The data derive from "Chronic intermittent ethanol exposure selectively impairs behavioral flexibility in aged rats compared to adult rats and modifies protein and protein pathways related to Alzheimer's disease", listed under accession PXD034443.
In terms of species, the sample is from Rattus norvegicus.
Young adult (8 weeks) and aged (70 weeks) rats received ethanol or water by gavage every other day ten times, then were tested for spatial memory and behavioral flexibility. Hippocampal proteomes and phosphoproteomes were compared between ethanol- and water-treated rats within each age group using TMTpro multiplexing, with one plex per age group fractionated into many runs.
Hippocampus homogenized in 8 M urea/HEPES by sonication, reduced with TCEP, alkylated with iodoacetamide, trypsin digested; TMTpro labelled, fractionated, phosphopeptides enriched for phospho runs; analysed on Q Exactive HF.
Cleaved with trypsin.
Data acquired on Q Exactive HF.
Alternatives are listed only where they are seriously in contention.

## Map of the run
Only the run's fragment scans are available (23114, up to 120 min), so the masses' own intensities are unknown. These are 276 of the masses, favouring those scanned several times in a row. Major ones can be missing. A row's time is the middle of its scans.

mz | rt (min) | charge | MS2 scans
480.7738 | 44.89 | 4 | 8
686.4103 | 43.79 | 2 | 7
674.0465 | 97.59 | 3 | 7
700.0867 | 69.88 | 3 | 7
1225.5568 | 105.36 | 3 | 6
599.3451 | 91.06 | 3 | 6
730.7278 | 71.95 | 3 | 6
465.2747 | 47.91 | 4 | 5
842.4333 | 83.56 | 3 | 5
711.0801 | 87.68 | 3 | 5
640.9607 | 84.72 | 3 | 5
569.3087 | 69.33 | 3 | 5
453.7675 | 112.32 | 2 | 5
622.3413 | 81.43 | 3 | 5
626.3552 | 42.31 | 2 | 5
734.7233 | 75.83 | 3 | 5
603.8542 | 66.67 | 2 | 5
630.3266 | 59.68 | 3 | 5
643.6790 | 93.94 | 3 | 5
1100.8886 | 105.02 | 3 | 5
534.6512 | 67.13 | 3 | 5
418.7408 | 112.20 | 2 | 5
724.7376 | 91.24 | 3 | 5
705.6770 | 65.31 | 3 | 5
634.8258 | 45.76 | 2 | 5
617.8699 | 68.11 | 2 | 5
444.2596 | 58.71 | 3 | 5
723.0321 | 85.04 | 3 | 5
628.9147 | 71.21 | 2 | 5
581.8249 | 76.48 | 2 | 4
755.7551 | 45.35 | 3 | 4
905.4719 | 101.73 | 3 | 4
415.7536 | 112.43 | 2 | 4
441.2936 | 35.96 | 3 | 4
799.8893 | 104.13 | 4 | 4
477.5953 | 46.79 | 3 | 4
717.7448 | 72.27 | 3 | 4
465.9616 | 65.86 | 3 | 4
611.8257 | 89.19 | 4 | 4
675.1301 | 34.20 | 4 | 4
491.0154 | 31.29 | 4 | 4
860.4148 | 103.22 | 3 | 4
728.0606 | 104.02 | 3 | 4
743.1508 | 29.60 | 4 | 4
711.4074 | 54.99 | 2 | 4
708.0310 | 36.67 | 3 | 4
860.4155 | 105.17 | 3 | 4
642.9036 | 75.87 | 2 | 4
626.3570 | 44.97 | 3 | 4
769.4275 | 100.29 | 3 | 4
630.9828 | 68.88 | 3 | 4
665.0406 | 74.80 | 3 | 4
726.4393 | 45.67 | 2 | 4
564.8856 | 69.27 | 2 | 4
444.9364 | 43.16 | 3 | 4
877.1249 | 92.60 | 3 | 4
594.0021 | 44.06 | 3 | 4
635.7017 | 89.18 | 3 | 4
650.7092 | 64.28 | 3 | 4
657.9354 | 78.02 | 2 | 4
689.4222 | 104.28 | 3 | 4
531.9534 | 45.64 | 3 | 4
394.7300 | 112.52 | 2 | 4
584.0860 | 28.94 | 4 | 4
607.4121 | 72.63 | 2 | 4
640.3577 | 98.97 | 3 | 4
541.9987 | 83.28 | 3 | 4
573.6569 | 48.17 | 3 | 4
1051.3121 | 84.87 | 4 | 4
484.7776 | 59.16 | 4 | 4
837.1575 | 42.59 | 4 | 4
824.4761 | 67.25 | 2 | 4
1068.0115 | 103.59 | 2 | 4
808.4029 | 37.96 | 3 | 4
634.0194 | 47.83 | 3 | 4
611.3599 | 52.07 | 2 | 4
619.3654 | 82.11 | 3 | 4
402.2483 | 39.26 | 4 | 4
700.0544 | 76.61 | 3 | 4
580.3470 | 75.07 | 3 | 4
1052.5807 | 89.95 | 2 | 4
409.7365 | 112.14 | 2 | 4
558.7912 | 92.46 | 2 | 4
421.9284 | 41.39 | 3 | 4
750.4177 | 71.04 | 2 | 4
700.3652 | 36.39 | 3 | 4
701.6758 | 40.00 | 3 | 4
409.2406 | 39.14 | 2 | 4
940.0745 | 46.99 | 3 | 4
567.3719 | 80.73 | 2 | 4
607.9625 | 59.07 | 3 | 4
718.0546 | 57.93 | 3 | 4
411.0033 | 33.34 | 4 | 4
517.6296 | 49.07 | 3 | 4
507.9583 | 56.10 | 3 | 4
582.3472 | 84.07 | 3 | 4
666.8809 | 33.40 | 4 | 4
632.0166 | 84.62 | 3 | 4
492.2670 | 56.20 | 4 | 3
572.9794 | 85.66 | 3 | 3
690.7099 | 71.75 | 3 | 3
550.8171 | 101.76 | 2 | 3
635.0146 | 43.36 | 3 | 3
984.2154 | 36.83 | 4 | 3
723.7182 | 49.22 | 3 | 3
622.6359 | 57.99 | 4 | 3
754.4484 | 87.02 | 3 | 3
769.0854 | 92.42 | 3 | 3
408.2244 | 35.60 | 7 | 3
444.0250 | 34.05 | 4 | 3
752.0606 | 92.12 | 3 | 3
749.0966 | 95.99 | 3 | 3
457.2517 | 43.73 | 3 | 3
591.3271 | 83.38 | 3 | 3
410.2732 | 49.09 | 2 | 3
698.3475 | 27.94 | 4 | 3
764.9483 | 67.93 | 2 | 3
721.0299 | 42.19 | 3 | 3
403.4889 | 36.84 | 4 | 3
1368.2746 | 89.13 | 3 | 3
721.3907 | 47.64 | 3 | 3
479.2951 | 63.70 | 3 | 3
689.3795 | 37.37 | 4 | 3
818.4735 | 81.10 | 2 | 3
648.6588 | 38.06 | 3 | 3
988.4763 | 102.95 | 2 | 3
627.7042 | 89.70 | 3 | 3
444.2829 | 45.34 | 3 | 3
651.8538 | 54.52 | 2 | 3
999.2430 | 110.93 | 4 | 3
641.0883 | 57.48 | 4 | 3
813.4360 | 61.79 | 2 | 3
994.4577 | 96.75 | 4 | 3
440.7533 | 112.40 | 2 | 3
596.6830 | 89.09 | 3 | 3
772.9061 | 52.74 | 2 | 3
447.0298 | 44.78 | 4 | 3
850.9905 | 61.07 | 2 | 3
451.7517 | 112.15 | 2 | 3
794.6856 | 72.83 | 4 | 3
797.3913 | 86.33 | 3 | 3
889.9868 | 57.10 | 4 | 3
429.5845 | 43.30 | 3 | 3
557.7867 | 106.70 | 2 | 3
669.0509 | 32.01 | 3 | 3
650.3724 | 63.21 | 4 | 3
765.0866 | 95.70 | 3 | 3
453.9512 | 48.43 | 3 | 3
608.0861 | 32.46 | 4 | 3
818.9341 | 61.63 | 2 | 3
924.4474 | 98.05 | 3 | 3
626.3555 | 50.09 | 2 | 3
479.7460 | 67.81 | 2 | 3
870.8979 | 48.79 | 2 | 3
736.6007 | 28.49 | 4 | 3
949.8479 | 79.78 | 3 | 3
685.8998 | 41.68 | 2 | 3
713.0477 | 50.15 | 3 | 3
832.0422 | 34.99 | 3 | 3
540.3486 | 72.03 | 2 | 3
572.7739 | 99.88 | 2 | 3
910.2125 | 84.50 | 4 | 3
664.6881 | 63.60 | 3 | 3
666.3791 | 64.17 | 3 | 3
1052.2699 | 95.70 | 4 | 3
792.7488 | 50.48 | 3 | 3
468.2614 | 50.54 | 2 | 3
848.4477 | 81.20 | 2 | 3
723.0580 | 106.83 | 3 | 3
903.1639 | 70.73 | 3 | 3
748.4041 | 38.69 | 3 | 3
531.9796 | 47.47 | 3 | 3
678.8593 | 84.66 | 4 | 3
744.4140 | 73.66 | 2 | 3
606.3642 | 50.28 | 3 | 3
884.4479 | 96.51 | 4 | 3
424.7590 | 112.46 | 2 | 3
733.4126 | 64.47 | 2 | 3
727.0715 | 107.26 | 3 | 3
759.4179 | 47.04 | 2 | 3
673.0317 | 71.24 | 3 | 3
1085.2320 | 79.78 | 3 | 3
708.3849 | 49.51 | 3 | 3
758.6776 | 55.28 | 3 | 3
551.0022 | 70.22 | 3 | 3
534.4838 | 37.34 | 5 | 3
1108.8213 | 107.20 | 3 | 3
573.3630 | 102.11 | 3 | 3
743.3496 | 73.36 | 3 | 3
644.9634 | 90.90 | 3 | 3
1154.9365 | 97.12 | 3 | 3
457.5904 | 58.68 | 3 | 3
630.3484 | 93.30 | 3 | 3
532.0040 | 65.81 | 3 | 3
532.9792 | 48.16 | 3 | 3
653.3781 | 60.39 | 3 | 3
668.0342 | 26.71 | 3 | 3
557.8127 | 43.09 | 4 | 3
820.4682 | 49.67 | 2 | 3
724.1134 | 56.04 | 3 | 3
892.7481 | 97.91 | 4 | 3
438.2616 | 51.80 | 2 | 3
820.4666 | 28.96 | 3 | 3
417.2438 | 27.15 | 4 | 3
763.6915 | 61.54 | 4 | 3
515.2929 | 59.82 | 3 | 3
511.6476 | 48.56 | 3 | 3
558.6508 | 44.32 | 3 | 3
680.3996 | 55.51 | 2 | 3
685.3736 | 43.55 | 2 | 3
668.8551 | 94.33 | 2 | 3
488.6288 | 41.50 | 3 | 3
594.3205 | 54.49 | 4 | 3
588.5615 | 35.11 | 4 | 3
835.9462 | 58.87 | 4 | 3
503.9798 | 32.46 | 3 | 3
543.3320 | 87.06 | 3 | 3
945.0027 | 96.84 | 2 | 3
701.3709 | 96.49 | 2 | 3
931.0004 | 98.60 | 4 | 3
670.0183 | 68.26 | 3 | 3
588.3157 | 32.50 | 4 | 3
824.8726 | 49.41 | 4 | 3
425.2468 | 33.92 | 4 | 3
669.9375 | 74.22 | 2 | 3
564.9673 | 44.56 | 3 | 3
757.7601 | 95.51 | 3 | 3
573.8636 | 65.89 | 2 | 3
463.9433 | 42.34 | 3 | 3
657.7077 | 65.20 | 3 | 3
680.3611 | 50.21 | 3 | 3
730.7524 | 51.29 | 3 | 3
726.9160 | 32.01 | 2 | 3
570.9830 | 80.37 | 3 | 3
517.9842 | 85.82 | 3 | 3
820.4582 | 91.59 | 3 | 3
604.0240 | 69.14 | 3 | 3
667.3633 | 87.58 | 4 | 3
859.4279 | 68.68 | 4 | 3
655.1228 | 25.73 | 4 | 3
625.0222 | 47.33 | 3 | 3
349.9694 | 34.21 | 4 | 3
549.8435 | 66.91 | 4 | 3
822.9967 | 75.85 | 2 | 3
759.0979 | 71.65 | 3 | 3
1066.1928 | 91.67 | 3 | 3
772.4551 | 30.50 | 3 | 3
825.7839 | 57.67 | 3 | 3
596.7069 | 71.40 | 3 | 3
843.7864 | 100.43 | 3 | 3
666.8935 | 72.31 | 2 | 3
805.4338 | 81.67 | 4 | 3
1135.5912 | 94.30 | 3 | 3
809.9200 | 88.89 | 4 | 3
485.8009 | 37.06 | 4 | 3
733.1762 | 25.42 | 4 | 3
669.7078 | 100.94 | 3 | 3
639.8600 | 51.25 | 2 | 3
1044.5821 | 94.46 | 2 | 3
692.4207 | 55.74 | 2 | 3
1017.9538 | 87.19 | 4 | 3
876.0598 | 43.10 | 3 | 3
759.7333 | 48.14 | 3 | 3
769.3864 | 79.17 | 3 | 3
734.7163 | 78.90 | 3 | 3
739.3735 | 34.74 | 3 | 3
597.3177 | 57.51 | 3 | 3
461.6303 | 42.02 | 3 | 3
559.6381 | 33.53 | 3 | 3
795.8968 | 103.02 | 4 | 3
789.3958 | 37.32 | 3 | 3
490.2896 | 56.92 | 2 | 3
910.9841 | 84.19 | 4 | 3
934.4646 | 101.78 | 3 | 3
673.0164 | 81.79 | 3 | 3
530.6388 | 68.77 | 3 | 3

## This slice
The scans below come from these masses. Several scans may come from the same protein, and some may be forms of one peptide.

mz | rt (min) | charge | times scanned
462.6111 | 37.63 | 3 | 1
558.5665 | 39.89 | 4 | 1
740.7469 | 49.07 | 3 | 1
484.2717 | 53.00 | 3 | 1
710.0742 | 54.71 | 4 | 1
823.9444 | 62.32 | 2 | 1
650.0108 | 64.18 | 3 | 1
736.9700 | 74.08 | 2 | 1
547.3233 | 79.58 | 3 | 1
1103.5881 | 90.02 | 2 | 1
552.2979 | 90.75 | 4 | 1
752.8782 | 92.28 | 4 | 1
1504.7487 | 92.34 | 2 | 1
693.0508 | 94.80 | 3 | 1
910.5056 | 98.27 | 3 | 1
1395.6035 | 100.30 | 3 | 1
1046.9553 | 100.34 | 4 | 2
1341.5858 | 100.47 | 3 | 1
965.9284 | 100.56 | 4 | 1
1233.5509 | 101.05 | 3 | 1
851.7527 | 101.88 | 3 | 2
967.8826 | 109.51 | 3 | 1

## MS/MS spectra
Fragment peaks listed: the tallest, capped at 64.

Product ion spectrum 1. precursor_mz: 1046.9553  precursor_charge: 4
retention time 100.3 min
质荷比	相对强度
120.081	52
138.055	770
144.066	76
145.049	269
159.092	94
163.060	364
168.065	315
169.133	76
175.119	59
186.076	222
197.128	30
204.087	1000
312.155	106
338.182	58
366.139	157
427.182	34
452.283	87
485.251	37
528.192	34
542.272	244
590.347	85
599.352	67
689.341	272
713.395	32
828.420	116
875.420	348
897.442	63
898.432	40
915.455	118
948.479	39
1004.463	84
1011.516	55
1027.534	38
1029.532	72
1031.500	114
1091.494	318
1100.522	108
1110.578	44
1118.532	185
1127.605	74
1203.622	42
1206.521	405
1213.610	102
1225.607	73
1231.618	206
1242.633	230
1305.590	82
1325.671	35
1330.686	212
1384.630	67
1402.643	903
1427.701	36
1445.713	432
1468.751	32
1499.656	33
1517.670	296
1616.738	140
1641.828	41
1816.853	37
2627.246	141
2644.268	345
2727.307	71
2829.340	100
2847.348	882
Matched peaks: 120.08 = imm. F | 138.06 = oxonium HexNAc fragment | 144.07 = oxonium HexNAc fragment | 159.09 = imm. W | 168.07 = oxonium HexNAc-2H2O | 169.13 = internal PV-CO | 175.12 = y(1) | 186.08 = oxonium HexNAc-H2O | 197.13 = internal PV | 204.09 = oxonium HexNAc | 312.16 = internal VDP | 338.18 = y(2) | 366.14 = oxonium HexHexNAc | 427.18 = internal DPVD | 452.28 = b(1) | 485.25 = y(3) | 528.19 = oxonium Hex2HexNAc | 542.27 = y(4) | 599.35 = b(2) | 689.34 = y(5) | 713.40 = b(3) | 828.42 = b(4) | 875.42 = y(6) | 897.44 = b(5)-H2O | 898.43 = b(5)-NH3 | 915.46 = b(5) | 1004.46 = y(7) | 1011.52 = b(6)-NH3 | 1091.49 = y(8) | 1110.58 = b(7)-NH3 | 1127.61 = b(7) | 1206.52 = y(9) | 1225.61 = b(8)-NH3 | 1242.63 = b(8) | 1305.59 = y(10) | 1384.63 = y(11)-H2O | 1402.64 = y(11) | 1499.66 = y(12)-H2O | 1517.67 = y(12) | 1616.74 = y(13) | 1816.85 = y(15) | 2644.27 = Y0 | 2847.35 = Y1
Possible peptides: {"(+304.21)-FFN(+1540.53)DSIVDPVDSEWFGFYR": "90%"}
From: Palmitoyl-protein thioesterase 1 (Ppt1, P45479)

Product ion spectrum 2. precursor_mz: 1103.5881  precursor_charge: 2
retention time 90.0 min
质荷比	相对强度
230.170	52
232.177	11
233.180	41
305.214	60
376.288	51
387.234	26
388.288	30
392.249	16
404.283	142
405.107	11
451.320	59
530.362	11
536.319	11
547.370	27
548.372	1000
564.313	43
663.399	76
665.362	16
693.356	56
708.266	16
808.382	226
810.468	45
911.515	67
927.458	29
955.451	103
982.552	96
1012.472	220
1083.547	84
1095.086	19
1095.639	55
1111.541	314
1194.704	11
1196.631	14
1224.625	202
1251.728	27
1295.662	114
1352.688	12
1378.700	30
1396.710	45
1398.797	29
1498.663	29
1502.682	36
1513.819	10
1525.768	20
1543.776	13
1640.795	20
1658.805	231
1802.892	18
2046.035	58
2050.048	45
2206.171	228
Matched peaks: 305.21 = cleaved tag | 376.29 = a(1) | 404.28 = b(1) | 405.11 = internal C(+57.02)ED | 451.32 = y(1) | 530.36 = y(2)-H2O | 536.32 = a(2) | 548.37 = y(2) | 564.31 = b(2) | 663.40 = y(3) | 665.36 = a(3) | 693.36 = b(3) | 808.38 = b(4) | 810.47 = y(4) | 911.52 = y(5) | 927.46 = a(5) | 955.45 = b(5) | 982.55 = y(6) | 1012.47 = b(6) | 1083.55 = a(7) | 1095.64 = y(7) | 1111.54 = b(7) | 1194.70 = y(8) | 1196.63 = a(8) | 1224.63 = b(8) | 1251.73 = y(9) | 1295.66 = b(9) | 1378.70 = b(10)-H2O | 1396.71 = b(10) | 1398.80 = y(10) | 1513.82 = y(11) | 1525.77 = b(11)-H2O | 1543.78 = b(11) | 1640.80 = b(12)-H2O | 1658.81 = b(12) | 1802.89 = y(13) | 2206.17 = precursor
Possible peptides: {"(+304.21)-VC(+57.02)EDFGVIATFDPK(+304.21)": "99%"}
From: Glutamine synthetase (Glul, P09606)

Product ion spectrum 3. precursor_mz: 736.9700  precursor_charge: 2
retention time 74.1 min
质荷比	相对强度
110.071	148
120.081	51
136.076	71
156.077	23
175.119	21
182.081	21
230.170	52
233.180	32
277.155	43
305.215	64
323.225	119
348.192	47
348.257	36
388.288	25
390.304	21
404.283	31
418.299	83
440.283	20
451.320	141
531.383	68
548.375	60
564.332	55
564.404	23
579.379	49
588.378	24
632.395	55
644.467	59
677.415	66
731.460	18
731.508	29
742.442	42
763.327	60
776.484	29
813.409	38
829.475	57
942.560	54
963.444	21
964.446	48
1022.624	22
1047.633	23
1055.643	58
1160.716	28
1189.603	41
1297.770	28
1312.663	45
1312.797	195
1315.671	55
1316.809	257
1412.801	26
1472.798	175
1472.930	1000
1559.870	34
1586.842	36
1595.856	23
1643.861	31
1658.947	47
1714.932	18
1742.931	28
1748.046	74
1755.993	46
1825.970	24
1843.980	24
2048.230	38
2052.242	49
Matched peaks: 136.08 = imm. Y | 305.22 = cleaved tag | 390.30 = a(1) | 418.30 = b(1) | 451.32 = y(1) | 531.38 = b(2) | 579.38 = y(3) | 644.47 = b(3) | 742.44 = y(4) | 829.48 = y(5) | 942.56 = y(6) | 1022.62 = b(7) | 1055.64 = y(7) | 1472.93 = precursor
Possible peptides: {"(+304.21)-LLLSYGAK(+304.21)": "95%"}
From: Ankyrin repeat and SOCS box-containing 13 (Asb13, A0ABK0LXJ7)

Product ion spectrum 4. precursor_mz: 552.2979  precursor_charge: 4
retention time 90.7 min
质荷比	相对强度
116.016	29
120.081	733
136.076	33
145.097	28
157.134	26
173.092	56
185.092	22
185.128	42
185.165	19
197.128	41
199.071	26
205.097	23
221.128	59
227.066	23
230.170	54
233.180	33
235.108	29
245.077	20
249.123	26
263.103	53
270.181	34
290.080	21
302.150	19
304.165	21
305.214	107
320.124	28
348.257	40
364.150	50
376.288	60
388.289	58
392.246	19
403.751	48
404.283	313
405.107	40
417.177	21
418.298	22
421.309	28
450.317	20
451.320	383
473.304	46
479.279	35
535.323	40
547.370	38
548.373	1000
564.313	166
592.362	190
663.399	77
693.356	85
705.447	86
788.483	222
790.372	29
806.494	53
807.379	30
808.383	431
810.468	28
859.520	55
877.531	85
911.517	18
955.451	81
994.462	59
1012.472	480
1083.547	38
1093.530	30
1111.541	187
Same neutral mass as scan 2, at another charge. The peaks in common include that scan's b(5), b(6), b(7), y(1), y(2), y(3), y(4) and y(5).
Matched peaks: 120.08 = imm. F | 145.10 = internal AT-CO | 157.13 = internal IA-CO | 173.09 = internal AT | 185.13 = internal IA | 205.10 = internal FG | 221.13 = internal TF-CO | 227.07 = internal ED-H2O | 235.11 = internal DF-CO | 245.08 = internal ED | 249.12 = internal TF | 263.10 = internal DF | 270.18 = internal GVI | 290.08 = internal C(+57.02)E | 304.17 = internal FGV | 305.21 = cleaved tag | 320.12 = internal DFG | 364.15 = internal TFD | 376.29 = a(1) | 404.28 = b(1) | 405.11 = internal C(+57.02)ED | 451.32 = y(1) | 548.37 = y(2) | 564.31 = b(2) | 663.40 = y(3) | 693.36 = b(3) | 790.37 = b(4)-H2O | 808.38 = b(4) | 810.47 = y(4) | 911.52 = y(5) | 955.45 = b(5) | 994.46 = b(6)-H2O | 1012.47 = b(6) | 1083.55 = a(7) | 1093.53 = b(7)-H2O | 1111.54 = b(7)
Possible peptides: {"(+304.21)-VC(+57.02)EDFGVIATFDPK(+304.21)": "99%"}
From: Glutamine synthetase (Glul, P09606)

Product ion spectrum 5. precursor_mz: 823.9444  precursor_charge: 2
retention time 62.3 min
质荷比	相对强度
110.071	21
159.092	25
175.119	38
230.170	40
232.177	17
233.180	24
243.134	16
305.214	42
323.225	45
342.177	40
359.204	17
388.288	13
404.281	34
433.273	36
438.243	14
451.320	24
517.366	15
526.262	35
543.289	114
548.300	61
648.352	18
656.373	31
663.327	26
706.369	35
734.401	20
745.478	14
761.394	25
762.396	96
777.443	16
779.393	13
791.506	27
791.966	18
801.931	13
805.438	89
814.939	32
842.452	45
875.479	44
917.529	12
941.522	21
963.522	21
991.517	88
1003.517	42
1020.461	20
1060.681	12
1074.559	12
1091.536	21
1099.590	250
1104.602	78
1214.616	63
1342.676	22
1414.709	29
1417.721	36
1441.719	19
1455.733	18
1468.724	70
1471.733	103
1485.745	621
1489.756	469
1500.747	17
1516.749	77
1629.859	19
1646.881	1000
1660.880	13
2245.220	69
Matched peaks: 159.09 = imm. W | 175.12 = y(1) | 305.21 = cleaved tag | 342.18 = y(3)-NH3 | 359.20 = y(3) | 433.27 = b(1) | 526.26 = y(5)-NH3 | 543.29 = y(5) | 548.30 = b(2) | 656.37 = y(6) | 706.37 = b(4) | 777.44 = a(5) | 805.44 = b(5) | 814.94 = precursor-H2O 2+ | 842.45 = y(7) | 941.52 = y(8) | 963.52 = a(6) | 991.52 = b(6) | 1099.59 = y(10) | 1104.60 = b(7) | 1214.62 = y(11) | 1455.73 = b(11)-NH3 | 1646.88 = precursor
Possible peptides: {"(+304.21)-QDGTVWIPSPSR": "99%"}
From: Pleckstrin homology domain containing A6 (Plekha6, A0A8I6AI30)

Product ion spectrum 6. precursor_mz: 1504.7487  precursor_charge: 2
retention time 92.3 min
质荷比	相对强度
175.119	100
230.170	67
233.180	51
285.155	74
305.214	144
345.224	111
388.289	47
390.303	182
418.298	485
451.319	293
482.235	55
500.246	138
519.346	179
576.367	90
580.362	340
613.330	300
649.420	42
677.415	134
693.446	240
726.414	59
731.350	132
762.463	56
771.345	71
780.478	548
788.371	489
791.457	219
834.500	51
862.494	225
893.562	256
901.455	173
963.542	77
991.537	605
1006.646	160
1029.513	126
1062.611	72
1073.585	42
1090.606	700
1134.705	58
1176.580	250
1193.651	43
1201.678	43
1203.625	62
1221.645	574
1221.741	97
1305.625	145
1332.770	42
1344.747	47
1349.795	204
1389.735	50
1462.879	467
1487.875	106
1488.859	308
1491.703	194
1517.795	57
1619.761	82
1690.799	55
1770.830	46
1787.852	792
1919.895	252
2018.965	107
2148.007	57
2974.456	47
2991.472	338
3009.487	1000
Matched peaks: 175.12 = y(1) | 305.21 = cleaved tag | 345.22 = y(3) | 390.30 = a(1) | 418.30 = b(1) | 519.35 = b(2) | 576.37 = b(3) | 649.42 = a(4) | 677.42 = b(4) | 731.35 = y(6) | 771.35 = y(7)-NH3 | 788.37 = y(7) | 791.46 = b(5) | 834.50 = a(6) | 862.49 = b(6) | 901.46 = y(8) | 963.54 = a(7) | 991.54 = b(7) | 1029.51 = y(9) | 1062.61 = a(8) | 1073.59 = b(8)-NH3 | 1090.61 = b(8) | 1176.58 = y(10) | 1193.65 = a(9) | 1203.63 = b(9)-H2O | 1221.65 = b(9) | 1305.63 = y(11) | 1389.74 = b(11) | 1491.70 = y(12) | 1517.80 = b(12) | 1619.76 = y(13) | 1690.80 = y(14) | 1770.83 = y(15)-NH3 | 1787.85 = y(15)
Possible peptides: {"(+304.21)-ITGTNAEVMPAQWEFQIGPC(+57.02)EGIR": "99%"}
From: Glutamine synthetase (Glul, P09606)

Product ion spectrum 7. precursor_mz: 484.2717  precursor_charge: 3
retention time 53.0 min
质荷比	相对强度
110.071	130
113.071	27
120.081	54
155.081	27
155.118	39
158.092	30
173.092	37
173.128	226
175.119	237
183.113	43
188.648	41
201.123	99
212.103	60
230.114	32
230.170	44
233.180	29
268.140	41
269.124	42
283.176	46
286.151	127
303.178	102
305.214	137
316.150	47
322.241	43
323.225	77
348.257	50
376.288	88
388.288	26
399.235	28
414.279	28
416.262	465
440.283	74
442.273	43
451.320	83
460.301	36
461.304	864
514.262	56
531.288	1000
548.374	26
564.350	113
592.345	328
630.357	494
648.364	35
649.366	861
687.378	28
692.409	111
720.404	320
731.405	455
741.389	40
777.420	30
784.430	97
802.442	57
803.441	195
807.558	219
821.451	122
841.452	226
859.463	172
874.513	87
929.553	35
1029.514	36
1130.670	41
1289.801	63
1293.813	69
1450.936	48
Matched peaks: 155.08 = internal AT-H2O | 158.09 = y(1)-NH3 | 173.09 = internal AT | 173.13 = internal TV-CO | 175.12 = y(1) | 183.11 = internal TV-H2O | 201.12 = internal TV | 212.10 = internal GAT-H2O | 230.11 = internal GAT | 286.15 = y(2)-NH3 | 303.18 = y(2) | 305.21 = cleaved tag | 316.15 = internal TVD | 376.29 = a(1) | 399.24 = y(3)-NH3 | 416.26 = y(3) | 461.30 = b(2) | 514.26 = y(4)-NH3 | 531.29 = y(4) | 564.35 = a(3) | 592.35 = b(3) | 630.36 = y(5) | 649.37 = b(4) | 692.41 = a(5) | 720.40 = b(5) | 731.41 = y(6) | 784.43 = y(7)-H2O | 802.44 = y(7) | 803.44 = b(6)-H2O | 821.45 = b(6) | 841.45 = y(8)-H2O | 859.46 = y(8) | 1029.51 = y(10)-H2O
Possible peptides: {"(+304.21)-VGMGATVDIQR": "99%"}
From: Ubiquitin-associated domain-containing protein 2 (Ubac2, F7FKE7)

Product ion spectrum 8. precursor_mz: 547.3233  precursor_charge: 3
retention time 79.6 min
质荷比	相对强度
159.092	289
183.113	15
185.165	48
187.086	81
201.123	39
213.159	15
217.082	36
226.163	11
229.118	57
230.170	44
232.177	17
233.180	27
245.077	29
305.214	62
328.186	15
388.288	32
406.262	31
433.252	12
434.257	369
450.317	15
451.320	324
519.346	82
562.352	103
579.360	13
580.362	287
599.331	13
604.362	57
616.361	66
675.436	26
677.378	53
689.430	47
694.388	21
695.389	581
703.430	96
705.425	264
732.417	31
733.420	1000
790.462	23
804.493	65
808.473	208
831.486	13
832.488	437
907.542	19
Matched peaks: 159.09 = imm. W | 185.17 = internal VI-CO | 201.12 = internal ID-CO | 213.16 = internal VI | 217.08 = internal DE-CO | 226.16 = y(1) 2+ | 229.12 = internal ID | 245.08 = internal DE | 305.21 = cleaved tag | 328.19 = internal VID | 406.26 = a(1) | 434.26 = b(1) | 451.32 = y(1) | 519.35 = a(2) | 562.35 = y(2)-H2O | 580.36 = y(2) | 677.38 = y(3)-H2O | 695.39 = y(3) | 705.43 = a(3) | 733.42 = b(3) | 790.46 = y(4)-H2O | 804.49 = a(4) | 808.47 = y(4) | 832.49 = b(4) | 907.54 = y(5)
Possible peptides: {"(+304.21)-ELWVIDEK(+304.21)": "99%"}
From: Electron transfer flavoprotein-ubiquinone oxidoreductase, mitochondrial (Etfdh, Q6UPE1)

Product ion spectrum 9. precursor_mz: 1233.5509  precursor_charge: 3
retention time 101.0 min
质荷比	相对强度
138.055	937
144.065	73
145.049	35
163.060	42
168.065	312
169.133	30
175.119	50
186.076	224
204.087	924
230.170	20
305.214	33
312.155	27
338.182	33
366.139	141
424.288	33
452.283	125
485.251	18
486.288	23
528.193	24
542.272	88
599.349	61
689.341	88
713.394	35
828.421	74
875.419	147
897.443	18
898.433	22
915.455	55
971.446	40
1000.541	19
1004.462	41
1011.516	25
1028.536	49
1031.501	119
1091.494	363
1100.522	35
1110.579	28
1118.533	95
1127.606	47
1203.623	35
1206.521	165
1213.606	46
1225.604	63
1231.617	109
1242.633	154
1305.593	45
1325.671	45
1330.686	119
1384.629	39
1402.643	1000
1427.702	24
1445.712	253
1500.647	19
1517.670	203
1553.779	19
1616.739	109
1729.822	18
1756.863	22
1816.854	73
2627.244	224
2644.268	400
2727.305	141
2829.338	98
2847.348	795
Matched peaks: 138.06 = oxonium HexNAc fragment | 144.07 = oxonium HexNAc fragment | 168.07 = oxonium HexNAc-2H2O | 175.12 = y(1) | 186.08 = oxonium HexNAc-H2O | 204.09 = oxonium HexNAc | 305.21 = cleaved tag | 312.16 = internal VDP | 338.18 = y(2) | 366.14 = oxonium HexHexNAc | 424.29 = a(1) | 452.28 = b(1) | 485.25 = y(3) | 528.19 = oxonium Hex2HexNAc | 542.27 = y(4) | 599.35 = b(2) | 689.34 = y(5) | 713.39 = b(3) | 828.42 = b(4) | 875.42 = y(6) | 897.44 = b(5)-H2O | 898.43 = b(5)-NH3 | 915.46 = b(5) | 1000.54 = a(6) | 1004.46 = y(7) | 1011.52 = b(6)-NH3 | 1028.54 = b(6) | 1091.49 = y(8) | 1110.58 = b(7)-NH3 | 1127.61 = b(7) | 1206.52 = y(9) | 1225.60 = b(8)-NH3 | 1242.63 = b(8) | 1305.59 = y(10) | 1384.63 = y(11)-H2O | 1402.64 = y(11) | 1500.65 = y(12)-NH3 | 1517.67 = y(12) | 1553.78 = b(11) | 1616.74 = y(13) | 1729.82 = y(14) | 1816.85 = y(15) | 2644.27 = Y0 | 2847.35 = Y1
Possible peptides: {"(+304.21)-FFN(+1054.37)DSIVDPVDSEWFGFYR": "90%"}
From: Palmitoyl-protein thioesterase 1 (Ppt1, P45479)

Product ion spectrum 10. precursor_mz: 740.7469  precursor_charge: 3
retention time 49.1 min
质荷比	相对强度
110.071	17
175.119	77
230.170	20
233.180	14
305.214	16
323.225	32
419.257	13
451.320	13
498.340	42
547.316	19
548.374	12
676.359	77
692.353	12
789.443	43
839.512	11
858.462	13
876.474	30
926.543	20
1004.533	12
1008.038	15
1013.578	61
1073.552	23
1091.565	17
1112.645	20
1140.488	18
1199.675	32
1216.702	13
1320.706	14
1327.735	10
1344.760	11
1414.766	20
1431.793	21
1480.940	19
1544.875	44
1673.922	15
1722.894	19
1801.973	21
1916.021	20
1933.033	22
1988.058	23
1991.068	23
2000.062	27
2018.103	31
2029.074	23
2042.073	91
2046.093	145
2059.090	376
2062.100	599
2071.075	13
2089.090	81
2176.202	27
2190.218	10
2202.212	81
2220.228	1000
Matched peaks: 175.12 = y(1) | 305.21 = cleaved tag | 419.26 = b(1) | 498.34 = y(4) | 547.32 = b(2) | 676.36 = b(3) | 789.44 = b(4) | 839.51 = y(7)-NH3 | 858.46 = b(5)-H2O | 876.47 = b(5) | 926.54 = y(8)-NH3 | 1004.53 = b(6) | 1013.58 = y(9)-NH3 | 1073.55 = b(7)-H2O | 1091.57 = b(7) | 1112.65 = y(10)-NH3 | 1199.68 = y(11)-NH3 | 1216.70 = y(11) | 1327.74 = y(12)-NH3 | 1344.76 = y(12) | 1414.77 = y(13)-NH3 | 1431.79 = y(13) | 1544.88 = y(14) | 1673.92 = y(15) | 1722.89 = b(13) | 1801.97 = y(16) | 1916.02 = b(15)-NH3 | 1933.03 = b(15) | 2029.07 = b(16)-NH3 | 2220.23 = precursor
Possible peptides: {"(+304.21)-NQELSQSVSSTTRPLLR": "99%"}
From: TATA element modulatory factor 1 (Tmf1, A0A0G2JZ48)

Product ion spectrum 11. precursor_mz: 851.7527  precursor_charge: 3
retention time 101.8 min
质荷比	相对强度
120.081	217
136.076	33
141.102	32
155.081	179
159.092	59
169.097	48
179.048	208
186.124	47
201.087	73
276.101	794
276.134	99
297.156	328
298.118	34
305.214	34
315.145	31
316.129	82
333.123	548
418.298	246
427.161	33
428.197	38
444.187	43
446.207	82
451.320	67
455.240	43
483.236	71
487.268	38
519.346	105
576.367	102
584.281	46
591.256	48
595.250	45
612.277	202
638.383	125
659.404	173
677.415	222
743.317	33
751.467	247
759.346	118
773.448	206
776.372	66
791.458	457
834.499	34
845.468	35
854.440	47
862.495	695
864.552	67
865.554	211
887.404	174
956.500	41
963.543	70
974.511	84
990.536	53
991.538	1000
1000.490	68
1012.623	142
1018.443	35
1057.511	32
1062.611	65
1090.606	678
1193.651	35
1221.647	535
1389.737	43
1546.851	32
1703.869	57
Against scan 6, the neutral mass is about 455.25 Da lighter. Shared peaks include scan 6's b(3), b(4), b(5), b(6), b(7), b(8), b(9) and b(11). Shifted by that mass: that scan's y(6) to 276.10 (y(2) here), y(7) to 333.12 (y(3) here), y(8) to 446.21 (y(4) here).
Matched peaks: 120.08 = imm. F | 141.10 = internal PA-CO | 155.08 = internal GP | 159.09 = imm. W | 169.10 = internal PA | 179.05 = y(1) | 201.09 = internal AE | 276.10 = y(2) | 276.13 = internal FQ | 297.16 = internal PAQ | 298.12 = internal WE-H2O | 305.21 = cleaved tag | 315.15 = internal QW | 316.13 = internal WE | 333.12 = y(3) | 418.30 = b(1) | 428.20 = y(4)-H2O | 444.19 = internal QWE | 446.21 = y(4) | 483.24 = internal PAQW | 519.35 = b(2) | 576.37 = b(3) | 591.26 = internal QWEF | 612.28 = internal PAQWE | 659.40 = b(4)-H2O | 677.42 = b(4) | 759.35 = internal PAQWEF | 773.45 = b(5)-H2O | 791.46 = b(5) | 834.50 = a(6) | 845.47 = b(6)-NH3 | 862.50 = b(6) | 963.54 = a(7) | 974.51 = b(7)-NH3 | 991.54 = b(7) | 1018.44 = y(8)-H2O | 1062.61 = a(8) | 1090.61 = b(8) | 1193.65 = a(9) | 1221.65 = b(9) | 1389.74 = b(11) | 1703.87 = b(13)
Possible peptides: {"(+304.21)-ITGTNAEVMPAQWEFQIGPC(+57.02)": "99%"}
From: Glutamine synthetase (Glul, P09606)

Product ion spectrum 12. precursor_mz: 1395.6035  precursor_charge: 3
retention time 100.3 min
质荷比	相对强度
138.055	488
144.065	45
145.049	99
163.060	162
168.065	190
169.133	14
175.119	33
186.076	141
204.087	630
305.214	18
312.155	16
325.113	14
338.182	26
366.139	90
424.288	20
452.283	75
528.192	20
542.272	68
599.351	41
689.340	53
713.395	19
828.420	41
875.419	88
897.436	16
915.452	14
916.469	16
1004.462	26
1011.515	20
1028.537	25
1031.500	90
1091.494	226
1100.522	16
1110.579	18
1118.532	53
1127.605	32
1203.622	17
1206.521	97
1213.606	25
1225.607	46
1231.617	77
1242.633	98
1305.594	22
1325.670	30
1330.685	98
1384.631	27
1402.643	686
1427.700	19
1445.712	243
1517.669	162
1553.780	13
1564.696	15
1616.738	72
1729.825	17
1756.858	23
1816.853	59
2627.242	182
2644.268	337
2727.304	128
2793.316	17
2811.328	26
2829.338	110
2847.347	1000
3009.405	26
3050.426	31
Matched peaks: 138.06 = oxonium HexNAc fragment | 144.07 = oxonium HexNAc fragment | 168.07 = oxonium HexNAc-2H2O | 175.12 = y(1) | 186.08 = oxonium HexNAc-H2O | 204.09 = oxonium HexNAc | 305.21 = cleaved tag | 312.16 = internal VDP | 338.18 = y(2) | 366.14 = oxonium HexHexNAc | 424.29 = a(1) | 452.28 = b(1) | 528.19 = oxonium Hex2HexNAc | 542.27 = y(4) | 599.35 = b(2) | 689.34 = y(5) | 713.40 = b(3) | 828.42 = b(4) | 875.42 = y(6) | 897.44 = b(5)-H2O | 915.45 = b(5) | 1004.46 = y(7) | 1011.52 = b(6)-NH3 | 1028.54 = b(6) | 1091.49 = y(8) | 1110.58 = b(7)-NH3 | 1127.61 = b(7) | 1206.52 = y(9) | 1225.61 = b(8)-NH3 | 1242.63 = b(8) | 1305.59 = y(10) | 1384.63 = y(11)-H2O | 1402.64 = y(11) | 1517.67 = y(12) | 1553.78 = b(11) | 1616.74 = y(13) | 1729.83 = y(14) | 1816.85 = y(15) | 2644.27 = Y0 | 2847.35 = Y1 | 3050.43 = Y2
Possible peptides: {"(+304.21)-FFN(+1540.53)DSIVDPVDSEWFGFYR": "90%"}
From: Palmitoyl-protein thioesterase 1 (Ppt1, P45479)

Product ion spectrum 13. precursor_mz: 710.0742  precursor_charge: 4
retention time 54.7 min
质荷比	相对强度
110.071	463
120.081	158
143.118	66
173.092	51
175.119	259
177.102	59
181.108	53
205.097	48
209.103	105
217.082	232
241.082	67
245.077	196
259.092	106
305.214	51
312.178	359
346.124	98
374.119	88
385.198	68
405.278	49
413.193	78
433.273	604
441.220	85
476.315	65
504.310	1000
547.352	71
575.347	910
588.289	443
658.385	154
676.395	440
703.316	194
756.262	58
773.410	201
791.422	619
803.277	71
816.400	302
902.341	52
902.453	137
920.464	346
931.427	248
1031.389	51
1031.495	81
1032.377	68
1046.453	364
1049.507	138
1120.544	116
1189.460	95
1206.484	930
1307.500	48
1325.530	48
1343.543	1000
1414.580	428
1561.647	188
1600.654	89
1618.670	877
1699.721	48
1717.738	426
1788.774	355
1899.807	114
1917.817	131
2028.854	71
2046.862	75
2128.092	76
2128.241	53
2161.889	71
Matched peaks: 110.07 = imm. H | 120.08 = imm. F | 173.09 = internal AT | 175.12 = y(1) | 177.10 = internal GF-CO | 181.11 = internal AH-CO | 205.10 = internal GF | 209.10 = internal AH | 217.08 = internal TD | 241.08 = internal EE-H2O | 245.08 = internal DE | 259.09 = internal EE | 305.21 = cleaved tag | 312.18 = y(2) | 346.12 = internal TDE | 374.12 = internal DEE | 405.28 = a(1) | 413.19 = internal GFAH | 433.27 = b(1) | 441.22 = y(3) | 476.32 = a(2) | 504.31 = b(2) | 547.35 = a(3) | 575.35 = b(3) | 588.29 = y(4) | 658.39 = b(4)-H2O | 676.40 = b(4) | 703.32 = y(5) | 773.41 = b(5)-H2O | 791.42 = b(5) | 816.40 = y(6) | 902.45 = b(6)-H2O | 920.46 = b(6) | 931.43 = y(7) | 1031.50 = b(7)-H2O | 1046.45 = y(8) | 1049.51 = b(7) | 1120.54 = b(8) | 1189.46 = y(9)-NH3 | 1206.48 = y(9) | 1325.53 = y(10)-H2O | 1343.54 = y(10) | 1414.58 = y(11) | 1561.65 = y(12) | 1600.65 = y(13)-H2O | 1618.67 = y(13) | 1699.72 = y(14)-H2O | 1717.74 = y(14) | 1788.77 = y(15) | 1899.81 = y(16)-H2O | 1917.82 = y(16) | 2028.85 = y(17)-H2O | 2046.86 = y(17) | 2161.89 = y(18)
Possible peptides: {"(+304.21)-QAATDEEAVGFAHC(+57.02)DDLDFEHR": "99%"}
From: Vesicular inhibitory amino acid transporter (Slc32a1, O35458)

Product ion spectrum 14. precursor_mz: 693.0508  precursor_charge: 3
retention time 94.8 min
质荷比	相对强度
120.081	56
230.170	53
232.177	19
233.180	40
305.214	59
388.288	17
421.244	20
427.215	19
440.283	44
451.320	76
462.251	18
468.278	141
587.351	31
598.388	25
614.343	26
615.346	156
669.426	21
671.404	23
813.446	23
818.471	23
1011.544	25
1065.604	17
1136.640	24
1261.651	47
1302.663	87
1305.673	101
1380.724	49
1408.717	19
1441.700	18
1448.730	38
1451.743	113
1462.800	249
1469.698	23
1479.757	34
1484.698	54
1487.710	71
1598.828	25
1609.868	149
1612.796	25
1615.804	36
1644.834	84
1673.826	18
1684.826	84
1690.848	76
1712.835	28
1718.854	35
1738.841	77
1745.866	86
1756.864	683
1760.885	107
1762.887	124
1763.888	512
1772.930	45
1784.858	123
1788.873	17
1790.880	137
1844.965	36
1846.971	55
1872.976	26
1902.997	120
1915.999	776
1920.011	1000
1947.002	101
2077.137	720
Matched peaks: no ion series assigned
Possible peptides: no confident match

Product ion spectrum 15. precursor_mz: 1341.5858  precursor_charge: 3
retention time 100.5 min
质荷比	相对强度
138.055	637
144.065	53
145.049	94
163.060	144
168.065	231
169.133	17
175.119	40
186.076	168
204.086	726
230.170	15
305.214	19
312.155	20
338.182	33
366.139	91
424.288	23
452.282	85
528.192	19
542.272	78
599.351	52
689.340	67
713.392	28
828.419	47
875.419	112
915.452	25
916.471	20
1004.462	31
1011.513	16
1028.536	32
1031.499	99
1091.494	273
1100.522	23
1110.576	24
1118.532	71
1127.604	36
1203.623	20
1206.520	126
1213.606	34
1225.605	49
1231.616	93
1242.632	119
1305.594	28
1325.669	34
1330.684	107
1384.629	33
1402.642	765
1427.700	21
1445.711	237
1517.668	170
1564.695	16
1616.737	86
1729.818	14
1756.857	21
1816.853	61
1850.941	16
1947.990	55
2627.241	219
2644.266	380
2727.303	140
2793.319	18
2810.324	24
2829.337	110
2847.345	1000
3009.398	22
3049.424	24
Matched peaks: 138.06 = oxonium HexNAc fragment | 144.07 = oxonium HexNAc fragment | 168.07 = oxonium HexNAc-2H2O | 175.12 = y(1) | 186.08 = oxonium HexNAc-H2O | 204.09 = oxonium HexNAc | 305.21 = cleaved tag | 312.16 = internal VDP | 338.18 = y(2) | 366.14 = oxonium HexHexNAc | 424.29 = a(1) | 452.28 = b(1) | 528.19 = oxonium Hex2HexNAc | 542.27 = y(4) | 599.35 = b(2) | 689.34 = y(5) | 713.39 = b(3) | 828.42 = b(4) | 875.42 = y(6) | 915.45 = b(5) | 1004.46 = y(7) | 1011.51 = b(6)-NH3 | 1028.54 = b(6) | 1091.49 = y(8) | 1110.58 = b(7)-NH3 | 1127.60 = b(7) | 1206.52 = y(9) | 1225.61 = b(8)-NH3 | 1242.63 = b(8) | 1305.59 = y(10) | 1384.63 = y(11)-H2O | 1402.64 = y(11) | 1517.67 = y(12) | 1616.74 = y(13) | 1729.82 = y(14) | 1816.85 = y(15) | 2644.27 = Y0 | 2847.35 = Y1
Possible peptides: {"(+304.21)-FFN(+1378.48)DSIVDPVDSEWFGFYR": "90%"}
From: Palmitoyl-protein thioesterase 1 (Ppt1, P45479)

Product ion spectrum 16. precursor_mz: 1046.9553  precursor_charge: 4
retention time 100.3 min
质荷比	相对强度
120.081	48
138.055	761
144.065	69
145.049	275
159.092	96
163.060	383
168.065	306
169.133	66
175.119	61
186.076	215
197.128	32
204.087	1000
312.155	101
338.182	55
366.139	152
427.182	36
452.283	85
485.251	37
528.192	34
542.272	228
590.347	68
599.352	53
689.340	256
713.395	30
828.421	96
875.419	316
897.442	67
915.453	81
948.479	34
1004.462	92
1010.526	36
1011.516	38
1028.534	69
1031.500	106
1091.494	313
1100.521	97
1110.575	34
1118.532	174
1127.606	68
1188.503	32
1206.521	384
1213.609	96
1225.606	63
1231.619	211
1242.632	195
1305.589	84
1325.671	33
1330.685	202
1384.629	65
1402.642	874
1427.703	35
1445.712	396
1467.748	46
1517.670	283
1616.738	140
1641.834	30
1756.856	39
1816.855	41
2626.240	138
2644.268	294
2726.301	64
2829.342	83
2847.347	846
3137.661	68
Matched peaks: 120.08 = imm. F | 138.06 = oxonium HexNAc fragment | 144.07 = oxonium HexNAc fragment | 159.09 = imm. W | 168.07 = oxonium HexNAc-2H2O | 169.13 = internal PV-CO | 175.12 = y(1) | 186.08 = oxonium HexNAc-H2O | 197.13 = internal PV | 204.09 = oxonium HexNAc | 312.16 = internal VDP | 338.18 = y(2) | 366.14 = oxonium HexHexNAc | 427.18 = internal DPVD | 452.28 = b(1) | 485.25 = y(3) | 528.19 = oxonium Hex2HexNAc | 542.27 = y(4) | 599.35 = b(2) | 689.34 = y(5) | 713.40 = b(3) | 828.42 = b(4) | 875.42 = y(6) | 897.44 = b(5)-H2O | 915.45 = b(5) | 1004.46 = y(7) | 1010.53 = b(6)-H2O | 1011.52 = b(6)-NH3 | 1028.53 = b(6) | 1091.49 = y(8) | 1110.58 = b(7)-NH3 | 1127.61 = b(7) | 1188.50 = y(9)-H2O | 1206.52 = y(9) | 1225.61 = b(8)-NH3 | 1242.63 = b(8) | 1305.59 = y(10) | 1384.63 = y(11)-H2O | 1402.64 = y(11) | 1517.67 = y(12) | 1616.74 = y(13) | 1816.86 = y(15) | 2644.27 = Y0 | 2847.35 = Y1
Possible peptides: {"(+304.21)-FFN(+1540.53)DSIVDPVDSEWFGFYR": "90%"}
From: Palmitoyl-protein thioesterase 1 (Ppt1, P45479)

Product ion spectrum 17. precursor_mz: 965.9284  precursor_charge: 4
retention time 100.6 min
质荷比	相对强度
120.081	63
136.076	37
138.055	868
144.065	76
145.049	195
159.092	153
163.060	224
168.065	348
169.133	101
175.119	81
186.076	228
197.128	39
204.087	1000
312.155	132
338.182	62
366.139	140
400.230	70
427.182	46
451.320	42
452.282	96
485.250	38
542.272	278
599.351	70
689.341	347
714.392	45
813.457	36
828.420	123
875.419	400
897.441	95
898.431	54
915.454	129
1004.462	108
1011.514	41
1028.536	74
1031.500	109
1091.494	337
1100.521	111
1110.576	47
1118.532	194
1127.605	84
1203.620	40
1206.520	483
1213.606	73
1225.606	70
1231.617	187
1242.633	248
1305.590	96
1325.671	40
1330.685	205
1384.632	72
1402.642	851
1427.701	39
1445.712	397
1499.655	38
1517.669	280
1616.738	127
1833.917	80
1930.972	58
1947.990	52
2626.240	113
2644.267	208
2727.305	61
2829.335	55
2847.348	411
Matched peaks: 120.08 = imm. F | 136.08 = imm. Y | 138.06 = oxonium HexNAc fragment | 144.07 = oxonium HexNAc fragment | 159.09 = imm. W | 168.07 = oxonium HexNAc-2H2O | 169.13 = internal PV-CO | 175.12 = y(1) | 186.08 = oxonium HexNAc-H2O | 197.13 = internal PV | 204.09 = oxonium HexNAc | 312.16 = internal VDP | 338.18 = y(2) | 366.14 = oxonium HexHexNAc | 427.18 = internal DPVD | 452.28 = b(1) | 485.25 = y(3) | 542.27 = y(4) | 599.35 = b(2) | 689.34 = y(5) | 828.42 = b(4) | 875.42 = y(6) | 897.44 = b(5)-H2O | 898.43 = b(5)-NH3 | 915.45 = b(5) | 1004.46 = y(7) | 1011.51 = b(6)-NH3 | 1028.54 = b(6) | 1091.49 = y(8) | 1110.58 = b(7)-NH3 | 1127.61 = b(7) | 1206.52 = y(9) | 1225.61 = b(8)-NH3 | 1242.63 = b(8) | 1305.59 = y(10) | 1384.63 = y(11)-H2O | 1402.64 = y(11) | 1499.66 = y(12)-H2O | 1517.67 = y(12) | 1616.74 = y(13) | 2644.27 = Y0 | 2847.35 = Y1
Possible peptides: {"(+304.21)-FFNDSIVDPVDSEWFGFYR with an N-glycan of about 1216 Da, composition not settled": "90%"}
From: Palmitoyl-protein thioesterase 1 (Ppt1, P45479)

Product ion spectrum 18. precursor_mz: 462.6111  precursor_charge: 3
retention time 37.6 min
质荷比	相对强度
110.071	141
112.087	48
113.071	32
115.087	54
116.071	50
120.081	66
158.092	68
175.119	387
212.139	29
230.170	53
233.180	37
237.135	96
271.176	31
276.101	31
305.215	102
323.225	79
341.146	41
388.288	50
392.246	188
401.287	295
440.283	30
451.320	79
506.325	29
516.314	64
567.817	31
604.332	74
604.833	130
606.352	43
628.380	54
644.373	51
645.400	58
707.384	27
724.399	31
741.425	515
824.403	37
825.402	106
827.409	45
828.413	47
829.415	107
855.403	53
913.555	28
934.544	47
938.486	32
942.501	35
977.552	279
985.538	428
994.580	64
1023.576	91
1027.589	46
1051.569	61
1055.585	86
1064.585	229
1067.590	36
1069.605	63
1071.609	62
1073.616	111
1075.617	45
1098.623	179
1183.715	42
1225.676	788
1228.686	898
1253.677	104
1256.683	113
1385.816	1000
Matched peaks: 112.09 = imm. R-NH3 | 158.09 = y(1)-NH3 | 175.12 = y(1) | 271.18 = y(2)-NH3 | 305.22 = cleaved tag | 341.15 = internal PQD | 392.25 = b(1) | 401.29 = y(3) | 516.31 = y(4) | 606.35 = b(8) 2+ | 628.38 = b(3)-NH3 | 644.37 = y(5) | 645.40 = b(3) | 707.38 = internal PRPQDL | 724.40 = y(6)-NH3 | 741.43 = y(6) | 977.55 = y(8)-NH3 | 985.54 = b(6) | 994.58 = y(8) | 1098.62 = b(7) | 1385.82 = precursor
Possible peptides: {"(+304.21)-SPRPQDLIR": "99%"}
From: Signal recognition particle subunit SRP68 (Srp68, A0A8I6G2B2)

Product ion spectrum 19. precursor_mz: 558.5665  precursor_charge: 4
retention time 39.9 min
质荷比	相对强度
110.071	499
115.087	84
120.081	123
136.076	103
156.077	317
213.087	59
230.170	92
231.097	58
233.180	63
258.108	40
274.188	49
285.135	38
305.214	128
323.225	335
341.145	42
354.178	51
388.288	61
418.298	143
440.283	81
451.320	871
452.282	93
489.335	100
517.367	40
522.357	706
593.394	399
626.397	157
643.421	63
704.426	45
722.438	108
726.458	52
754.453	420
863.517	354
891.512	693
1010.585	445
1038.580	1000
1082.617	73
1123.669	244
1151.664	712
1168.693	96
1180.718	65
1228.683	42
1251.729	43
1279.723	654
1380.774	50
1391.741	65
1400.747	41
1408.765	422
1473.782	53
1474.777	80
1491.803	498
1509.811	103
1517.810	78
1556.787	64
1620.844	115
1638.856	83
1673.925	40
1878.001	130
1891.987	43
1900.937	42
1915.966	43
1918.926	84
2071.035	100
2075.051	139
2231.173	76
Matched peaks: 110.07 = imm. H | 120.08 = imm. F | 213.09 = internal ET-H2O | 231.10 = internal ET | 258.11 = internal QE | 285.14 = internal HF | 305.21 = cleaved tag | 418.30 = b(1) | 451.32 = y(1) | 489.34 = b(2) | 522.36 = y(2) | 593.39 = y(3) | 626.40 = b(3) | 704.43 = y(4)-H2O | 722.44 = y(4) | 726.46 = a(4) | 754.45 = b(4) | 863.52 = a(5) | 891.51 = b(5) | 1010.59 = a(6) | 1038.58 = b(6) | 1123.67 = a(7) | 1151.66 = b(7) | 1251.73 = a(8) | 1279.72 = b(8) | 1380.77 = a(9) | 1391.74 = b(9)-NH3 | 1408.77 = b(9) | 1491.80 = b(10)-H2O | 1509.81 = b(10) | 1620.84 = b(11)-H2O | 1638.86 = b(11)
Possible peptides: {"(+304.21)-IAHQHFIQETEAAK(+304.21)": "99%"}
From: Calsyntenin-2 (Clstn2, Q8VDA1)

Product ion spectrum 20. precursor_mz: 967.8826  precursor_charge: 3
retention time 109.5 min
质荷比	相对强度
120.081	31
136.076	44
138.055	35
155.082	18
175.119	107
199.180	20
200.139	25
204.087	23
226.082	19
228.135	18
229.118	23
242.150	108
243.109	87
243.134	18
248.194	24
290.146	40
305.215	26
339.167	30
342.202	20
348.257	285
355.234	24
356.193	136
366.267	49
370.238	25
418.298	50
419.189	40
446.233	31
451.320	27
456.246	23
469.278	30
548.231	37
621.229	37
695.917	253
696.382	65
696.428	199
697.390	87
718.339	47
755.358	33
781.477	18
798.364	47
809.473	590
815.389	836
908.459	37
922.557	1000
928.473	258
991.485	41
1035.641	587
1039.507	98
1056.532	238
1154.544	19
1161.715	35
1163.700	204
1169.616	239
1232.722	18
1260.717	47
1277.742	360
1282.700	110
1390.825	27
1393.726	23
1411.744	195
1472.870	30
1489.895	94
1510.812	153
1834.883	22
Matched peaks: 136.08 = imm. Y | 155.08 = internal PG | 175.12 = y(1) | 200.14 = internal NL-CO | 228.14 = internal NL | 229.12 = internal DI | 242.15 = internal LQ | 243.11 = internal QN | 243.13 = internal EL | 290.15 = y(2) | 305.22 = cleaved tag | 342.20 = internal DII | 355.23 = internal ILQ | 356.19 = internal LQN | 418.30 = b(1) | 419.19 = y(3) | 456.25 = internal NLVE | 469.28 = internal ILQN | 548.23 = y(4) | 696.38 = b(3) | 697.39 = b(3) isotope | 718.34 = y(6) | 781.48 = a(4) | 798.36 = y(7)-NH3 | 809.47 = b(4) | 815.39 = y(7) | 922.56 = b(5) | 928.47 = y(8) | 1035.64 = b(6) | 1039.51 = y(9)-NH3 | 1056.53 = y(9) | 1163.70 = b(7) | 1169.62 = y(10) | 1260.72 = b(8)-NH3 | 1277.74 = b(8) | 1282.70 = y(11) | 1390.83 = b(9) | 1393.73 = y(12)-H2O | 1411.74 = y(12) | 1472.87 = b(10)-NH3 | 1489.90 = b(10) | 1510.81 = y(13)
Possible peptides: {"(+304.21)-LYDIILQNLVELLQLPGLEEDR at M+1": "99%"}
From: Signal recognition particle subunit SRP68 (Srp68, A0A8I6G2B2)

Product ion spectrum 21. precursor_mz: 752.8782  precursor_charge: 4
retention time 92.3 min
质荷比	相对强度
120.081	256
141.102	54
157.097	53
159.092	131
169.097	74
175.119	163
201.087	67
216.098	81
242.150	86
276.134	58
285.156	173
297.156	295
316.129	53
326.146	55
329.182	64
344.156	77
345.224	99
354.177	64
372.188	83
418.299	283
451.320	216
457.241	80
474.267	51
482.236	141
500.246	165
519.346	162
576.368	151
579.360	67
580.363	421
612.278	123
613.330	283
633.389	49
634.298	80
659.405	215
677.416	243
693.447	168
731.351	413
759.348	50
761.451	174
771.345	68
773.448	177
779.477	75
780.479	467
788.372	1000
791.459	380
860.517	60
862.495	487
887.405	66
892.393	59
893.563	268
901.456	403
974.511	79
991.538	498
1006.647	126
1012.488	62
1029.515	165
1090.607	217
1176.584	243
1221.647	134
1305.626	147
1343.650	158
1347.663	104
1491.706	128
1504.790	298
Same neutral mass as scan 6, in a different charge state and at about the same time. Recurring here: that scan's y(3), y(6), y(7), y(8), y(9), y(10), y(11) and y(12).
Matched peaks: 120.08 = imm. F | 141.10 = internal PA-CO | 159.09 = imm. W | 169.10 = internal PA | 175.12 = y(1) | 201.09 = internal AE | 216.10 = internal TN | 242.15 = internal QI | 276.13 = internal FQ | 297.16 = internal PAQ | 316.13 = internal WE | 344.16 = internal GTNA | 345.22 = y(3) | 418.30 = b(1) | 457.24 = y(4)-NH3 | 474.27 = y(4) | 519.35 = b(2) | 576.37 = b(3) | 612.28 = internal PAQWE | 634.30 = y(5) | 659.41 = b(4)-H2O | 677.42 = b(4) | 731.35 = y(6) | 759.35 = internal PAQWEF | 771.35 = y(7)-NH3 | 773.45 = b(5)-H2O | 788.37 = y(7) | 791.46 = b(5) | 862.50 = b(6) | 901.46 = y(8) | 974.51 = b(7)-NH3 | 991.54 = b(7) | 1012.49 = y(9)-NH3 | 1029.52 = y(9) | 1090.61 = b(8) | 1176.58 = y(10) | 1221.65 = b(9) | 1305.63 = y(11) | 1491.71 = y(12)
Possible peptides: {"(+304.21)-ITGTNAEVMPAQWEFQIGPC(+57.02)EGIR": "99%"}
From: Glutamine synthetase (Glul, P09606)

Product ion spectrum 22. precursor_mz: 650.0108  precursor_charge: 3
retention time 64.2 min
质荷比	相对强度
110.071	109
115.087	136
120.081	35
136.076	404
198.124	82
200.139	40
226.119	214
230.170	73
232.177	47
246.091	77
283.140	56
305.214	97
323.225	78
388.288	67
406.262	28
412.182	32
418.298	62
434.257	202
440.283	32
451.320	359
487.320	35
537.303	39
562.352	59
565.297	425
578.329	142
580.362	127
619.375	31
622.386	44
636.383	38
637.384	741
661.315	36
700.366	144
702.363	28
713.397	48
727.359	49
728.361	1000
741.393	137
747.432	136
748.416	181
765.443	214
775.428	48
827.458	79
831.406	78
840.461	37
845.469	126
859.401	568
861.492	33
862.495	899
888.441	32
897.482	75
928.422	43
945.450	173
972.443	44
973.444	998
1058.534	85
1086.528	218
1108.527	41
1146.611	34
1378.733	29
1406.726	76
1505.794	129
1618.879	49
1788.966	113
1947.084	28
Matched peaks: 136.08 = imm. Y | 198.12 = internal PQ-CO | 226.12 = internal PQ | 246.09 = internal MN | 283.14 = internal PQG | 305.21 = cleaved tag | 406.26 = a(1) | 412.18 = internal PQGE | 434.26 = b(1) | 451.32 = y(1) | 537.30 = a(2) | 562.35 = y(2)-H2O | 565.30 = b(2) | 580.36 = y(2) | 619.38 = y(3)-H2O | 637.38 = y(3) | 700.37 = a(3) | 728.36 = b(3) | 747.43 = y(4)-H2O | 748.42 = y(4)-NH3 | 765.44 = y(4) | 831.41 = a(4) | 845.47 = y(5)-NH3 | 859.40 = b(4) | 862.50 = y(5) | 945.45 = a(5) | 973.44 = b(5) | 1058.53 = a(6) | 1086.53 = b(6)
Possible peptides: {"(+304.21)-Q(+0.98)MYMNLPQGEK(+304.21)": "99%"}
From: Glutamine synthetase (Glul, P09606)

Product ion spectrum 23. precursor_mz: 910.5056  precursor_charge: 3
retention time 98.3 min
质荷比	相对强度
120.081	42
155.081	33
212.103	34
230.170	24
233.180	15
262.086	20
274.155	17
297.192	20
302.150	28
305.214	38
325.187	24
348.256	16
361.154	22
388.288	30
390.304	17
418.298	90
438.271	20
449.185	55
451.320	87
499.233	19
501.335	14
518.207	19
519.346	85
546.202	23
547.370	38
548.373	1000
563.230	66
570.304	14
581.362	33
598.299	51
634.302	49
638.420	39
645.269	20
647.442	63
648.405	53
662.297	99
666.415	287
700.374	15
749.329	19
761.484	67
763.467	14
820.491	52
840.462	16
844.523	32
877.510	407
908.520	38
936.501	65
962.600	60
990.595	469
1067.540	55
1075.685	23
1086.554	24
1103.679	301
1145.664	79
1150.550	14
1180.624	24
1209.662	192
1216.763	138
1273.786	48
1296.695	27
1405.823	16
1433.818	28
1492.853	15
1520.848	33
Matched peaks: 120.08 = imm. F | 155.08 = internal PG | 212.10 = internal PGG | 262.09 = internal M(+15.99)N | 302.15 = internal FPG | 305.21 = cleaved tag | 325.19 = internal PGGL | 361.15 = internal M(+15.99)NV | 390.30 = a(1) | 418.30 = b(1) | 438.27 = internal PGGLL | 449.19 = internal PGFM(+15.99) | 451.32 = y(1) | 501.34 = b(2)-H2O | 519.35 = b(2) | 548.37 = y(2) | 563.23 = internal PGFM(+15.99)N | 638.42 = a(3) | 647.44 = y(3) | 648.41 = b(3)-H2O | 662.30 = internal PGFM(+15.99)NV | 666.42 = b(3) | 761.48 = y(4) | 763.47 = b(4) | 820.49 = b(5) | 844.52 = y(5)-CH4SO | 877.51 = b(6) | 908.52 = y(5) | 962.60 = a(7) | 990.60 = b(7) | 1075.69 = a(8) | 1103.68 = b(8) | 1145.66 = y(8)-CH4SO | 1209.66 = y(8) | 1216.76 = b(9) | 1273.79 = b(10) | 1296.70 = y(9) | 1405.82 = a(11) | 1433.82 = b(11) | 1492.85 = a(12) | 1520.85 = b(12)
Possible peptides: {"(+304.21)-LTFPGGLLIGC(+57.02)SPGFM(+15.99)NVPK(+304.21)": "99%"}
From: Electron transfer flavoprotein-ubiquinone oxidoreductase, mitochondrial (Etfdh, Q6UPE1)
Probably mixed in: (+304.21)-IYPEEMIQTGISAIDGM(+15.99)NSIAR, charge 3, m/z 910.47; its peaks: 581.36 = b(2) | 936.50 = b(5) | 1067.54 = b(6) | 1150.55 = y(11) | 1180.62 = b(7)

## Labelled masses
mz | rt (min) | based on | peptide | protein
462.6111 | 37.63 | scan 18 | (+304.21)-SPRPQDLIR | Srp68
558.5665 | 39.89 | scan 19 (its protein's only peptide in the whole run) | (+304.21)-IAHQHFIQETEAAK(+304.21) | Clstn2 (rests on one peptide)
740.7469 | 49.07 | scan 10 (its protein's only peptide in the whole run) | (+304.21)-NQELSQSVSSTTRPLLR | Tmf1 (rests on one peptide)
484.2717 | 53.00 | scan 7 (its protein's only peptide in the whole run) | (+304.21)-VGMGATVDIQR | Ubac2 (rests on one peptide)
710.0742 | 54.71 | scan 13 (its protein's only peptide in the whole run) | (+304.21)-QAATDEEAVGFAHC(+57.02)DDLDFEHR | Slc32a1 (rests on one peptide)
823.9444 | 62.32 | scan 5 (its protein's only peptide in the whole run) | (+304.21)-QDGTVWIPSPSR | Plekha6 (rests on one peptide)
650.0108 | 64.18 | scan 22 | (+304.21)-Q(+0.98)MYMNLPQGEK(+304.21) | Glul
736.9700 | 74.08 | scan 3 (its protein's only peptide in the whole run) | (+304.21)-LLLSYGAK(+304.21) | Asb13 (rests on one peptide)
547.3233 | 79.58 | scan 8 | (+304.21)-ELWVIDEK(+304.21) | Etfdh
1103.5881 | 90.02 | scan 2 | (+304.21)-VC(+57.02)EDFGVIATFDPK(+304.21) | Glul
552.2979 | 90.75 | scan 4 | (+304.21)-VC(+57.02)EDFGVIATFDPK(+304.21) | Glul
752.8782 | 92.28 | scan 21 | (+304.21)-ITGTNAEVMPAQWEFQIGPC(+57.02)EGIR | Glul
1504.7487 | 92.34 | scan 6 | (+304.21)-ITGTNAEVMPAQWEFQIGPC(+57.02)EGIR | Glul
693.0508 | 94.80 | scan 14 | unknown | -
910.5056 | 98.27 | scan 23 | (+304.21)-LTFPGGLLIGC(+57.02)SPGFM(+15.99)NVPK(+304.21) | Etfdh
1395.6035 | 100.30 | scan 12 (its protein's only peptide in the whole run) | (+304.21)-FFN(+1540.53)DSIVDPVDSEWFGFYR | Ppt1 (rests on one peptide)
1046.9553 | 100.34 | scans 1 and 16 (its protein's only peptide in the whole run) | (+304.21)-FFN(+1540.53)DSIVDPVDSEWFGFYR | Ppt1 (rests on one peptide)
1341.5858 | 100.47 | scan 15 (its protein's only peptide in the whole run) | (+304.21)-FFN(+1378.48)DSIVDPVDSEWFGFYR | Ppt1 (rests on one peptide)
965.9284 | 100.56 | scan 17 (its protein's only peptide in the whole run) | (+304.21)-FFNDSIVDPVDSEWFGFYR, glycosylated (about 1216 Da of glycan, composition uncertain) | Ppt1 (rests on one peptide)
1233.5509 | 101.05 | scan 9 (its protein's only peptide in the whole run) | (+304.21)-FFN(+1054.37)DSIVDPVDSEWFGFYR | Ppt1 (rests on one peptide)
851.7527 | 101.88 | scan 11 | (+304.21)-ITGTNAEVMPAQWEFQIGPC(+57.02) | Glul
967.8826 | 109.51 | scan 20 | (+304.21)-LYDIILQNLVELLQLPGLEEDR at M+1 | Srp68

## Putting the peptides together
- Scans 2, 4, 6, 11, 21 and 22: 4 peptides of Glutamine synthetase (Glul, P09606). These scans cover residues 15-25, 190-213 and 228-241 of its 373 residues.
- Scans 8 and 23: 2 peptides of Electron transfer flavoprotein-ubiquinone oxidoreductase, mitochondrial (Etfdh, Q6UPE1). These scans cover residues 276-283 and 376-395 of its 616 residues.
- Scans 18 and 20: 2 peptides of Signal recognition particle subunit SRP68 (Srp68, A0A8I6G2B2). These scans cover residues 485-515 of its 693 residues.